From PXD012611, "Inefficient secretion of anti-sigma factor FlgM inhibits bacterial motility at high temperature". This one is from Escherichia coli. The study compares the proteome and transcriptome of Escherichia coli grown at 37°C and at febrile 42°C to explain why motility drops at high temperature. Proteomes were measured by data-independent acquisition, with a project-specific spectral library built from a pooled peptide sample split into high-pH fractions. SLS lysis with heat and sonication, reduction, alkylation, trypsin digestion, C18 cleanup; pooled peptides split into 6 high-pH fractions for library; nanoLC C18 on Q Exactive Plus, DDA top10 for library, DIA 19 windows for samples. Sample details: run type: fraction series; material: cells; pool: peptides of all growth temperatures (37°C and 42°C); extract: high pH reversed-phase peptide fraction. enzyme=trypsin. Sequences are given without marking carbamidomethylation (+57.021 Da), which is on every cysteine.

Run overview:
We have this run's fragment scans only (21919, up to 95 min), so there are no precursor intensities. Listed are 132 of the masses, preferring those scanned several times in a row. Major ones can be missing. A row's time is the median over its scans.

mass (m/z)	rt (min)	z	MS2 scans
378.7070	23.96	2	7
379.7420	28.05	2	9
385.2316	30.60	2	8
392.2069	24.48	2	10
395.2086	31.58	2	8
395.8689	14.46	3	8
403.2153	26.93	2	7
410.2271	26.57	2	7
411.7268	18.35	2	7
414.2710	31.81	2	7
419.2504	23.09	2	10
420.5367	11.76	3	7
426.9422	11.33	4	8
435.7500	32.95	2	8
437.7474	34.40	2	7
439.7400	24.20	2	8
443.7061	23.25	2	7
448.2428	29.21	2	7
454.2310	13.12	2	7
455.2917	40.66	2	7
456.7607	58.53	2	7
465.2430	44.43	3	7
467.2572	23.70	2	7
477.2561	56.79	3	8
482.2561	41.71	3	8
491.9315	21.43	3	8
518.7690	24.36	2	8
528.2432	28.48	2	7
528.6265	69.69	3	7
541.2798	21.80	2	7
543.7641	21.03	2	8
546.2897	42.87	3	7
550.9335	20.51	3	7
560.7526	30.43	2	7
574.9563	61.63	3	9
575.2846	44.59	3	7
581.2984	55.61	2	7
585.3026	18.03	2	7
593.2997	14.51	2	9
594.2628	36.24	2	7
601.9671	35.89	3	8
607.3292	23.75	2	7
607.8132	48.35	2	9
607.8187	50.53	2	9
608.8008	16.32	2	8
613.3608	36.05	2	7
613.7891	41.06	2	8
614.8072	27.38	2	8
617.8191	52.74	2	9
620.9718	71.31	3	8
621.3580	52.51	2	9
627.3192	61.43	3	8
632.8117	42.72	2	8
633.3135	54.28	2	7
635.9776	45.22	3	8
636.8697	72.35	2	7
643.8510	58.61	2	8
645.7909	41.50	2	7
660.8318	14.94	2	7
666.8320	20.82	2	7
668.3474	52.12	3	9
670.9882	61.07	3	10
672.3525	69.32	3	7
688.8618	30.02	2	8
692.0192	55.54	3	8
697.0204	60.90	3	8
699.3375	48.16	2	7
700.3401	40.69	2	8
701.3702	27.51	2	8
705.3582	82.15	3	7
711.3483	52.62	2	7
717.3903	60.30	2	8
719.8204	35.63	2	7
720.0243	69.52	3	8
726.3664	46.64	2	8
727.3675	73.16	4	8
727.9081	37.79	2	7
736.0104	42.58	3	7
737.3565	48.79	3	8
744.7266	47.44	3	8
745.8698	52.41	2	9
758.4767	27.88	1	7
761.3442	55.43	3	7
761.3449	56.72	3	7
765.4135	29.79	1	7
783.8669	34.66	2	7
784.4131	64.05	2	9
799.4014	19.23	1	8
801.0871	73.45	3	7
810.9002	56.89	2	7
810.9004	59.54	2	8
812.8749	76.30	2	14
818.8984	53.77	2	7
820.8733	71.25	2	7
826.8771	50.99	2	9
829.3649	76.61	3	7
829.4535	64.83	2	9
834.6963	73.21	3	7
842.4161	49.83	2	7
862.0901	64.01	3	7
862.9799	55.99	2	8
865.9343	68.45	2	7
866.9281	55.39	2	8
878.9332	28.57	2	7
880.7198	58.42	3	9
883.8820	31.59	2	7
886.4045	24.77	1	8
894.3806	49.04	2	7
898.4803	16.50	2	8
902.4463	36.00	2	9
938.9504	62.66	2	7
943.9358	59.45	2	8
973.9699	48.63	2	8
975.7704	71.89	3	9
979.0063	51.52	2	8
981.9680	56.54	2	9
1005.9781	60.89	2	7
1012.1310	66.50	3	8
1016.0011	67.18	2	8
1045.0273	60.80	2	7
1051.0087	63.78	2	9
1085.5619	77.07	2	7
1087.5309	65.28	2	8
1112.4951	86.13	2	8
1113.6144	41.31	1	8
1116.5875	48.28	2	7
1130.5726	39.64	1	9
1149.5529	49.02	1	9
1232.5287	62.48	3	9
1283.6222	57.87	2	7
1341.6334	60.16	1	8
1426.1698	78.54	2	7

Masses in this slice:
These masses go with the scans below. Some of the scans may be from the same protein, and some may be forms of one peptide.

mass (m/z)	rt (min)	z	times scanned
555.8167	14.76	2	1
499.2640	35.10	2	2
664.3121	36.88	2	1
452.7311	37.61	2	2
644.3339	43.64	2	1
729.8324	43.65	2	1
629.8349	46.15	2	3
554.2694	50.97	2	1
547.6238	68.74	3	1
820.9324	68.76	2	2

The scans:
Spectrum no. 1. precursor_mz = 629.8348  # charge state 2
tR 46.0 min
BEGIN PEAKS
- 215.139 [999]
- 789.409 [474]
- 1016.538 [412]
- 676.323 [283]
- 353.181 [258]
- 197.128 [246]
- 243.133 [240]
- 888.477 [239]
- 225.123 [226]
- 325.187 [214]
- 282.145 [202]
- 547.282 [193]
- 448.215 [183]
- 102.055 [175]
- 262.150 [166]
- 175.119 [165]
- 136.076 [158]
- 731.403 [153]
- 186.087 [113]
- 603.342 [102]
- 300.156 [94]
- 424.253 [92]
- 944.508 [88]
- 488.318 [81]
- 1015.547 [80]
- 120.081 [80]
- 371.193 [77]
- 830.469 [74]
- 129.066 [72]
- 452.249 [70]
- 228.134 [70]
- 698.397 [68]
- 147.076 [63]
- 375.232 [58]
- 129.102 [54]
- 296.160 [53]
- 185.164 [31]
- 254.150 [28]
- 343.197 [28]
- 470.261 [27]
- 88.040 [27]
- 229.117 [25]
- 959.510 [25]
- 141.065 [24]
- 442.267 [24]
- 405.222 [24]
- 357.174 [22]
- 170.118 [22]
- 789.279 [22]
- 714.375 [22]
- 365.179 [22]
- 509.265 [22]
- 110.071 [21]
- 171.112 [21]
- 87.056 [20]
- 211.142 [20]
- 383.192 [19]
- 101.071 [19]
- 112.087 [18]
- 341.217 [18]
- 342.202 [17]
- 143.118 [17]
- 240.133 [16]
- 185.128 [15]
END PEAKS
Identified fragments: 175.119 is y1 +R, 262.150 is y2 +S, 448.215 is y4 +GE, 547.282 is y5 +V, 676.323 is y6 +E, 789.409 is y7 +L, 888.477 is y8 +V, 959.510 is y9 +A, 1016.538 is y10 +G, 243.133 is b2 +EI, 300.156 is b3 +G, 371.193 is b4 +A, 470.261 is b5 +V, 225.123 is b2-18, 282.145 is b3-18, 353.181 is b4-18, 452.249 is b5-18, 102.055 is a1, 215.139 is a2, 343.197 is a4, 442.267 is a5, 101.071 is internal GA-28, 129.066 is internal GA, 143.118 is internal IG-28, 171.112 is internal IG, 228.134 is internal GAV, 229.117 is internal EV, 341.217 is internal IGAV, 342.202 is internal VLE, 112.087 is imm. R-17
Sequence: EIGAVLEVGESR
Est. probability: 99%
Alternatives: none close
Protein: RNA polymerase sigma factor FliA (fliA, P0AEM8)
Likely co-fragmented peptide: ELANVQDLTVR/2 at m/z 629.34, with 375.232 is y3, 488.318 is y4, 603.342 is y5, 731.403 is y6, 830.469 is y7, 1015.547 is y9

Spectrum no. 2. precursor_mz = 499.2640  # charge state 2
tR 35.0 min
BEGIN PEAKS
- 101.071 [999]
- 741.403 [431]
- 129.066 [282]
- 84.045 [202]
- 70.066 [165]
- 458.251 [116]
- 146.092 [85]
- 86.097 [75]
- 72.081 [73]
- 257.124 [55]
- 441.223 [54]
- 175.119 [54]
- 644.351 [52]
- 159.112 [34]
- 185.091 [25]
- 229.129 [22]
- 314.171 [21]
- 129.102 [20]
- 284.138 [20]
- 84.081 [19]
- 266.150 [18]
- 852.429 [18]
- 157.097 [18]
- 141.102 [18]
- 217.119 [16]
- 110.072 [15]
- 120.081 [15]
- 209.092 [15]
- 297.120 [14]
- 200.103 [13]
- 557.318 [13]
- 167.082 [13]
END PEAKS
Identified fragments: 175.119 is y1 +R, 458.251 is y3 +PW, 557.318 is y4 +V, 644.351 is y5 +S, 741.403 is y6 +P, 129.066 is b2 +GA, 257.124 is b3 +Q, 441.223 is y3-17, 852.429 is y7-17, 101.071 is a2, 229.129 is a3, 157.097 is internal PS-28, 167.082 is internal PS-18, 185.091 is internal PS, 200.103 is internal AQ, 284.138 is internal PW, 70.066 is imm. P, 72.081 is imm. V, 84.045 is imm. Q-17
Sequence: GAQPSVPWR
Est. probability: 99%
Alternatives: none close
Protein: Ribokinase (rbsK, P0A9J7)

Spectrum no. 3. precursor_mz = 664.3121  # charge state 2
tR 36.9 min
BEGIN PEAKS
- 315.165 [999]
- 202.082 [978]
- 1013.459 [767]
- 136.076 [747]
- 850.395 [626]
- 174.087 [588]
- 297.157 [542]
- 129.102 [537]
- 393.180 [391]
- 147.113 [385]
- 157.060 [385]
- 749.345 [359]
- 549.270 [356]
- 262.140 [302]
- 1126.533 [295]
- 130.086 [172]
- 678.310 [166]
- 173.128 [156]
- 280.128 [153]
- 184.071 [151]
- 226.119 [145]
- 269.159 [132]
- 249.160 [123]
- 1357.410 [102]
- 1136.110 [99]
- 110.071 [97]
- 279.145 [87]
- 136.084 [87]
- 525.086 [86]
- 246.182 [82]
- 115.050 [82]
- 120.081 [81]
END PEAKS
Identified fragments: 147.113 is y1 +K, 262.140 is y2 +D, 393.180 is y3 +M, 549.270 is y5 +GV, 678.310 is y6 +E, 749.345 is y7 +A, 850.395 is y8 +T, 1013.459 is y9 +Y, 1126.533 is y10 +L, 202.082 is b2 +NS, 315.165 is b3 +L, 129.102 is y1-18, 130.086 is y1-17, 184.071 is b2-18, 297.157 is b3-18, 174.087 is a2, 136.076 is imm. Y
Sequence: NSLYTAEGVMDK
Est. probability: 99%
Alternatives: none close
Protein: RNA polymerase sigma factor FliA (fliA, P0AEM8)

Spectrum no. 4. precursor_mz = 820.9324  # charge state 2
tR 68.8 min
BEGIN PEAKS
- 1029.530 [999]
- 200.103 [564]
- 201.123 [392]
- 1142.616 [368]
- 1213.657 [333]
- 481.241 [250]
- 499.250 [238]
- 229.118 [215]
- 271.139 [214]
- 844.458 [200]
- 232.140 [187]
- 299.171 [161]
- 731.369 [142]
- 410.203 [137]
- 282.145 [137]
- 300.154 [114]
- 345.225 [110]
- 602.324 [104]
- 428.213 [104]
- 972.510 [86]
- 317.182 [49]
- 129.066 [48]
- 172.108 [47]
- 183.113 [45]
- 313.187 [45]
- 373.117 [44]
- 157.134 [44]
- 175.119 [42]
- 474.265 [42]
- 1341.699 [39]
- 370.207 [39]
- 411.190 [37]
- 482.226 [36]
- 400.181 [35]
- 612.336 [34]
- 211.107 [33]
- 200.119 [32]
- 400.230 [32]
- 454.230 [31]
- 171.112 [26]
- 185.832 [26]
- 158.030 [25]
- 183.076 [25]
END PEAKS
Identified fragments: 175.119 is y1 +R, 232.140 is y2 +G, 345.225 is y3 +L, 474.265 is y4 +E, 602.324 is y5 +Q, 731.369 is y6 +E, 844.458 is y7 +L, 972.510 is y8 +Q, 1029.530 is y9 +G, 1142.616 is y10 +I, 1213.657 is y11 +A, 1341.699 is y12 +Q, 229.118 is b2 +EV, 300.154 is b3 +A, 428.213 is b4 +Q, 499.250 is b5 +A, 612.336 is b6 +I, 211.107 is b2-18, 282.145 is b3-18, 410.203 is b4-18, 411.190 is b4-17, 481.241 is b5-18, 482.226 is b5-17, 201.123 is a2, 171.112 is internal VA, 172.108 is internal AQ-28, 200.103 is internal AQ, 271.139 is internal AQA, 299.171 is internal VAQ, 313.187 is internal QAI, 370.207 is internal VAQA
Sequence: EVAQAIGQLEQELGR
Est. probability: 99%
Alternatives: none close
Protein: RNA polymerase sigma factor FliA (fliA, P0AEM8)

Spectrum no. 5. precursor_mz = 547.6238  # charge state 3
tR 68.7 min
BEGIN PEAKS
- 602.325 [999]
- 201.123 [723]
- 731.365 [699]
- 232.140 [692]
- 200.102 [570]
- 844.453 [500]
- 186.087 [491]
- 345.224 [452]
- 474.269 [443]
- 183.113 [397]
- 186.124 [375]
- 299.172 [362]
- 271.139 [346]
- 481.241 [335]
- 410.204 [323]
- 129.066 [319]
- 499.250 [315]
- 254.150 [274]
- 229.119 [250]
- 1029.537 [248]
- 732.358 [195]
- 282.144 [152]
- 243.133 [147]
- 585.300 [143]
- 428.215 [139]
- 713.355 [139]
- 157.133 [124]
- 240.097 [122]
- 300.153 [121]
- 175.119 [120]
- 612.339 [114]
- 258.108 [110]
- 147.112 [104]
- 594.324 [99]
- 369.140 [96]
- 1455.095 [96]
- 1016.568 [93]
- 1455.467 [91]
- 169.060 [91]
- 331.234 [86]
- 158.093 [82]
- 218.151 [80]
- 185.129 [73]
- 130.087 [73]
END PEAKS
Same neutral mass as scan 4, in a different charge state and at about the same time. Recurring here: scan 4's y1, y2, y3, y4, y5, y6, y7 and y9.
Identified fragments: 175.119 is y1 +R, 232.140 is y2 +G, 345.224 is y3 +L, 474.269 is y4 +E, 602.325 is y5 +Q, 731.365 is y6 +E, 844.453 is y7 +L, 1029.537 is y9 +GQ, 229.119 is b2 +EV, 300.153 is b3 +A, 428.215 is b4 +Q, 499.250 is b5 +A, 612.339 is b6 +I, 158.093 is y1-17, 585.300 is y5-17, 713.355 is y6-18, 282.144 is b3-18, 410.204 is b4-18, 481.241 is b5-18, 594.324 is b6-18, 201.123 is a2, 157.133 is internal AI-28, 185.129 is internal AI, 186.087 is internal GQ, 200.102 is internal AQ, 240.097 is internal EQ-18, 243.133 is internal LE, 258.108 is internal EQ, 271.139 is internal AQA, 299.172 is internal VAQ
Sequence: EVAQAIGQLEQELGR
Est. probability: 99%
Alternatives: none close
Protein: RNA polymerase sigma factor FliA (fliA, P0AEM8)

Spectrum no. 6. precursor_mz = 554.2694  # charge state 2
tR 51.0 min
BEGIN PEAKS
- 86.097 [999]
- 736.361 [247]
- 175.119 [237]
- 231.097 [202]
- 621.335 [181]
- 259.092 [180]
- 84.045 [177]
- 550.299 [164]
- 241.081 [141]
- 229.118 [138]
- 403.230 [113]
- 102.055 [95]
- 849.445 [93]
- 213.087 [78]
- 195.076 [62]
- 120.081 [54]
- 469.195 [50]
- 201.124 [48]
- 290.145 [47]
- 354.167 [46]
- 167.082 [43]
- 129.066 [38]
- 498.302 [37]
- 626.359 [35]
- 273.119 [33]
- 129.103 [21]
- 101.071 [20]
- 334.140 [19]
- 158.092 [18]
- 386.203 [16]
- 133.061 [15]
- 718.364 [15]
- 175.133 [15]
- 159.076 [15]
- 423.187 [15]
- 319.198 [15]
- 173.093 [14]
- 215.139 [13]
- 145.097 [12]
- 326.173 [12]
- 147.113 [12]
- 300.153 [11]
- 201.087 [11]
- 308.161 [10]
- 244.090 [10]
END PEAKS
Identified fragments: 175.119 is y1 +R, 290.145 is y2 +D, 403.230 is y3 +L, 550.299 is y4 +F, 621.335 is y5 +A, 736.361 is y6 +D, 849.445 is y7 +I, 259.092 is b2 +EE, 158.092 is y1-17, 273.119 is y2-17, 386.203 is y3-17, 241.081 is b2-18, 354.167 is b3-18, 469.195 is b4-18, 102.055 is a1, 231.097 is a2, 201.124 is internal ID-28, 229.118 is internal ID, 300.153 is internal IDA, 334.140 is internal DAF, 84.045 is imm. E-18, 86.097 is imm. L/I, 120.081 is imm. F
Sequence: EEIDAFLDR
Est. probability: 99%
Alternatives: none close
Protein: Ribokinase (rbsK, P0A9J7)

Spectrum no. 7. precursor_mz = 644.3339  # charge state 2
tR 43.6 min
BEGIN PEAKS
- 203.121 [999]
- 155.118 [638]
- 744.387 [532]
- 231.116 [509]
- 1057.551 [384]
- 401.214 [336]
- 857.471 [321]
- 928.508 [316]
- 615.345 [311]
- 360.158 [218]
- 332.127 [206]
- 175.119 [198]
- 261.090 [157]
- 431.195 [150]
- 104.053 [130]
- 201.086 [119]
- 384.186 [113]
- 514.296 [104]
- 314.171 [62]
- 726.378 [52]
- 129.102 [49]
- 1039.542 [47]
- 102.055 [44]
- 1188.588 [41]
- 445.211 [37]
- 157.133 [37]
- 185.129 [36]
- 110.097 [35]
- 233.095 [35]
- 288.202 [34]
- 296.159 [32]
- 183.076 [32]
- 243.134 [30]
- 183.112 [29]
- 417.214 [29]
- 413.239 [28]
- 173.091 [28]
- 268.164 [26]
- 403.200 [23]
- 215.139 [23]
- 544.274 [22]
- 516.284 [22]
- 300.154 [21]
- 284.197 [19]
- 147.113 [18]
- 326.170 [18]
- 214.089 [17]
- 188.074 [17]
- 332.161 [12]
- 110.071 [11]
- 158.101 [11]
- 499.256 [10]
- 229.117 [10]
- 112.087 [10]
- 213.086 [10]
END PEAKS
Identified fragments: 175.119 is y1 +R, 401.214 is y3 +PE, 514.296 is y4 +L, 615.345 is y5 +T, 744.387 is y6 +E, 857.471 is y7 +I, 928.508 is y8 +A, 1057.551 is y9 +E, 1188.588 is y10 +M, 231.116 is b2 +VM, 360.158 is b3 +E, 431.195 is b4 +A, 544.274 is b5 +I, 384.186 is y3-17, 726.378 is y6-18, 1039.542 is y9-18, 203.121 is a2, 332.161 is a3, 403.200 is a4, 516.284 is a5, 157.133 is internal AI-28, 173.091 is internal EA-28, 183.076 is internal EA-18, 185.129 is internal AI, 201.086 is internal EA, 215.139 is internal TL, 233.095 is internal ME-28, 243.134 is internal IE, 261.090 is internal ME, 296.159 is internal EAI-18, 314.171 is internal EAI, 332.127 is internal MEA, 445.211 is internal MEAI, 102.055 is imm. E, 104.053 is imm. M, 112.087 is imm. R-17
Sequence: VMEAIETLPER
Est. probability: 99%
Alternatives: none close
Protein: RNA polymerase sigma factor FliA (fliA, P0AEM8)

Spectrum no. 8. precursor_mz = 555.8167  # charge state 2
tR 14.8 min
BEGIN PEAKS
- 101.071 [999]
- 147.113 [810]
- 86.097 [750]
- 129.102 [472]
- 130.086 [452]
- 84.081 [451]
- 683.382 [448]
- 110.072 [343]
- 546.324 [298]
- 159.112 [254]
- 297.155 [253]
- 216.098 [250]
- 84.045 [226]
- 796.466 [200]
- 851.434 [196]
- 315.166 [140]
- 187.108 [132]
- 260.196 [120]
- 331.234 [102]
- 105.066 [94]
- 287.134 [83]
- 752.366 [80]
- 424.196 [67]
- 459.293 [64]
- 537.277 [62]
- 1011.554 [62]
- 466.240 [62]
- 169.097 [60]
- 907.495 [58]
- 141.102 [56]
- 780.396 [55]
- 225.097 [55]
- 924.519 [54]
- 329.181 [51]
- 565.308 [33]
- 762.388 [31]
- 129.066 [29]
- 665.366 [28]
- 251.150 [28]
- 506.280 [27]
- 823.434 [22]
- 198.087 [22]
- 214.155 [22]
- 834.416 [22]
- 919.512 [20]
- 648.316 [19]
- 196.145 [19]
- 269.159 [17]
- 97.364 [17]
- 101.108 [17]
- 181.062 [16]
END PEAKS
Identified fragments: 147.113 is y1 +K, 260.196 is y2 +I, 331.234 is y3 +A, 459.293 is y4 +Q, 546.324 is y5 +S, 683.382 is y6 +H, 796.466 is y7 +L, 924.519 is y8 +Q, 1011.554 is y9 +S, 506.280 is y9(2+), 187.108 is b2 +VS, 315.166 is b3 +Q, 565.308 is b5 +LH, 780.396 is b7 +SQ, 851.434 is b8 +A, 129.102 is y1-18, 130.086 is y1-17, 665.366 is y6-18, 907.495 is y8-17, 169.097 is b2-18, 297.155 is b3-18, 762.388 is b7-18, 834.416 is b8-17, 159.112 is a2, 198.087 is internal SQ-18, 216.098 is internal SQ, 225.097 is internal HS, 251.150 is internal LH, 287.134 is internal SQA, 329.181 is internal SQL, 424.196 is internal HSQA, 466.240 is internal SQLH, 84.045 is imm. Q-17, 84.081 is imm. K-17, 86.097 is imm. L/I, 101.071 is imm. Q, 101.108 is imm. K, 110.072 is imm. H
Sequence: VSQLHSQAIK
Est. probability: 99%
Alternatives: none close
Protein: RNA polymerase sigma factor FliA (fliA, P0AEM8)

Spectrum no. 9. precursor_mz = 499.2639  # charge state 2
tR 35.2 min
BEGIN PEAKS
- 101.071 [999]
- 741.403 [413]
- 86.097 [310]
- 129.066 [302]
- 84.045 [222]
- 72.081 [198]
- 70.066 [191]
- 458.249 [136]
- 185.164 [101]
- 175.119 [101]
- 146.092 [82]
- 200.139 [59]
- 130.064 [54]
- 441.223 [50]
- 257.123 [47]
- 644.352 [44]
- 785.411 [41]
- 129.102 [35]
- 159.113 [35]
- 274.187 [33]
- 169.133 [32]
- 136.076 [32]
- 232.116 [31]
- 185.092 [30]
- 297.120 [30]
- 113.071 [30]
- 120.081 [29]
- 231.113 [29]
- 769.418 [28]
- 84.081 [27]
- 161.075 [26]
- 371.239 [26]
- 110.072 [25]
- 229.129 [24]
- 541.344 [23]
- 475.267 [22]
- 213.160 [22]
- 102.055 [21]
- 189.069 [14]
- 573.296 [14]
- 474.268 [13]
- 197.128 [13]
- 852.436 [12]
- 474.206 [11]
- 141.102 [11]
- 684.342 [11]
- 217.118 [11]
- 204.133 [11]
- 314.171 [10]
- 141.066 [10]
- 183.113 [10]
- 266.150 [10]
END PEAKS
The same precursor as scan 2 and at about the same time. The peaks in common include that scan's b2, b3, y1, y3, y5 and y6.
Identified fragments: 175.119 is y1 +R, 458.249 is y3 +PW, 644.352 is y5 +SV, 741.403 is y6 +P, 129.066 is b2 +GA, 257.123 is b3 +Q, 441.223 is y3-17, 852.436 is y7-17, 101.071 is a2, 229.129 is a3, 169.133 is internal VP-28, 185.092 is internal PS, 197.128 is internal VP, 70.066 is imm. P, 72.081 is imm. V, 84.045 is imm. Q-17
Sequence: GAQPSVPWR
Est. probability: 99%
Alternatives: none close
Protein: Ribokinase (rbsK, P0A9J7)

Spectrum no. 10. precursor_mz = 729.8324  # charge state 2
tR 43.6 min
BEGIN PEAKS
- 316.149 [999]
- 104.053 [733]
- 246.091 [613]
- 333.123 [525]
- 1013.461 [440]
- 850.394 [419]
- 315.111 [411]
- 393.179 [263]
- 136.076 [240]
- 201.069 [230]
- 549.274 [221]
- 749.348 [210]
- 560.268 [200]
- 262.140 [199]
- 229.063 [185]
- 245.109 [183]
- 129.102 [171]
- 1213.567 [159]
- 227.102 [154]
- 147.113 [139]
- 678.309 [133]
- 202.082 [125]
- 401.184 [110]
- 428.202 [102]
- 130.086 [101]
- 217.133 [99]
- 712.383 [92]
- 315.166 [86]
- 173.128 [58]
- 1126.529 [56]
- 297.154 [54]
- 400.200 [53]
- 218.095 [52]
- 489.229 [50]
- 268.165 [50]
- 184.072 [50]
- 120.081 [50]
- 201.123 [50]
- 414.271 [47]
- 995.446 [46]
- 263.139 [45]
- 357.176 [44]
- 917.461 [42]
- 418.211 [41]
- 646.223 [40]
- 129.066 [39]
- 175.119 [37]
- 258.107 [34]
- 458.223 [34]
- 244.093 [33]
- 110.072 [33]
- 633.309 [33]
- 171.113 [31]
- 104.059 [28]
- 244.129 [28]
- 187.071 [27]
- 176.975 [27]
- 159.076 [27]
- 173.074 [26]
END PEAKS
Relative to scan 3, this peptide measures about 131.04 Da heavier. Recurring here: scan 3's y2, y3, y5, y6, y7, y8, y9 and y10. Shifted by that mass: that scan's b2 to 333.123 (b3 here).
Identified fragments: 147.113 is y1 +K, 262.140 is y2 +D, 393.179 is y3 +M, 549.274 is y5 +GV, 678.309 is y6 +E, 749.348 is y7 +A, 850.394 is y8 +T, 1013.461 is y9 +Y, 1126.529 is y10 +L, 1213.567 is y11 +S, 246.091 is b2 +MN, 333.123 is b3 +S, 129.102 is y1-18, 130.086 is y1-17, 244.129 is y2-18, 245.109 is y2-17, 995.446 is y9-18, 229.063 is b2-17, 315.111 is b3-18, 428.202 is b4-18, 218.095 is a2, 159.076 is internal EG-28, 173.128 is internal SL-28, 184.072 is internal NS-18, 187.071 is internal EG, 201.123 is internal SL, 202.082 is internal NS, 258.107 is internal AEG, 297.154 is internal NSL-18, 315.166 is internal NSL, 357.176 is internal AEGV, 104.053 is imm. M, 136.076 is imm. Y
Sequence: MNSLYTAEGVMDK
Est. probability: 99%
Alternatives: none close
Protein: RNA polymerase sigma factor FliA (fliA, P0AEM8)

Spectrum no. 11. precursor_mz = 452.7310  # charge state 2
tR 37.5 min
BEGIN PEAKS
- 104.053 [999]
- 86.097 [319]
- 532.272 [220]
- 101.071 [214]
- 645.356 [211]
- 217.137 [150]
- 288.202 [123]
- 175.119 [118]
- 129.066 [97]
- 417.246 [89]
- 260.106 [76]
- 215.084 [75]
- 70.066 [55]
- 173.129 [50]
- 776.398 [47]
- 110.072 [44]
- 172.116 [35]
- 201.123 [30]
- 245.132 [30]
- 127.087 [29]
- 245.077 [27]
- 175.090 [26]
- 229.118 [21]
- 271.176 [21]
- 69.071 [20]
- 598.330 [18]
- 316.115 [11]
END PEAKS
Identified fragments: 175.119 is y1 +R, 288.202 is y2 +L, 417.246 is y3 +E, 532.272 is y4 +D, 645.356 is y5 +L, 776.398 is y6 +M, 129.066 is b2 +GA, 260.106 is b3 +M, 271.176 is y2-17, 101.071 is a2, 201.123 is internal LD-28, 217.137 is internal ML-28, 229.118 is internal LD, 245.077 is internal DE, 245.132 is internal ML, 86.097 is imm. L/I, 104.053 is imm. M
Sequence: GAMLDELR
Est. probability: 99%
Alternatives: none close
Protein: RNA polymerase sigma factor FliA (fliA, P0AEM8)

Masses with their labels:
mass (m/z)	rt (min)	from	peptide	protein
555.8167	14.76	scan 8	VSQLHSQAIK	fliA
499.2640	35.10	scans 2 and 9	GAQPSVPWR	rbsK
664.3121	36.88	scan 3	NSLYTAEGVMDK	fliA
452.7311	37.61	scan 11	GAMLDELR	fliA
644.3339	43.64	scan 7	VMEAIETLPER	fliA
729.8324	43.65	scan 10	MNSLYTAEGVMDK	fliA
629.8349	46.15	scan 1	EIGAVLEVGESR	fliA
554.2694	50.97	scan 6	EEIDAFLDR	rbsK
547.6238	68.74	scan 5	EVAQAIGQLEQELGR	fliA
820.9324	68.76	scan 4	EVAQAIGQLEQELGR	fliA

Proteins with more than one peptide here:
- Scans 1, 3, 4, 5, 7, 8, 10 and 11: 7 peptides of RNA polymerase sigma factor FliA (fliA, P0AEM8). These scans cover residues 1-13, 77-84, 99-113, 182-192 and 209-230 of its 239 residues.
- Scans 2, 6 and 9: 2 peptides of Ribokinase (rbsK, P0A9J7). These scans cover residues 290-307 of its 309 residues.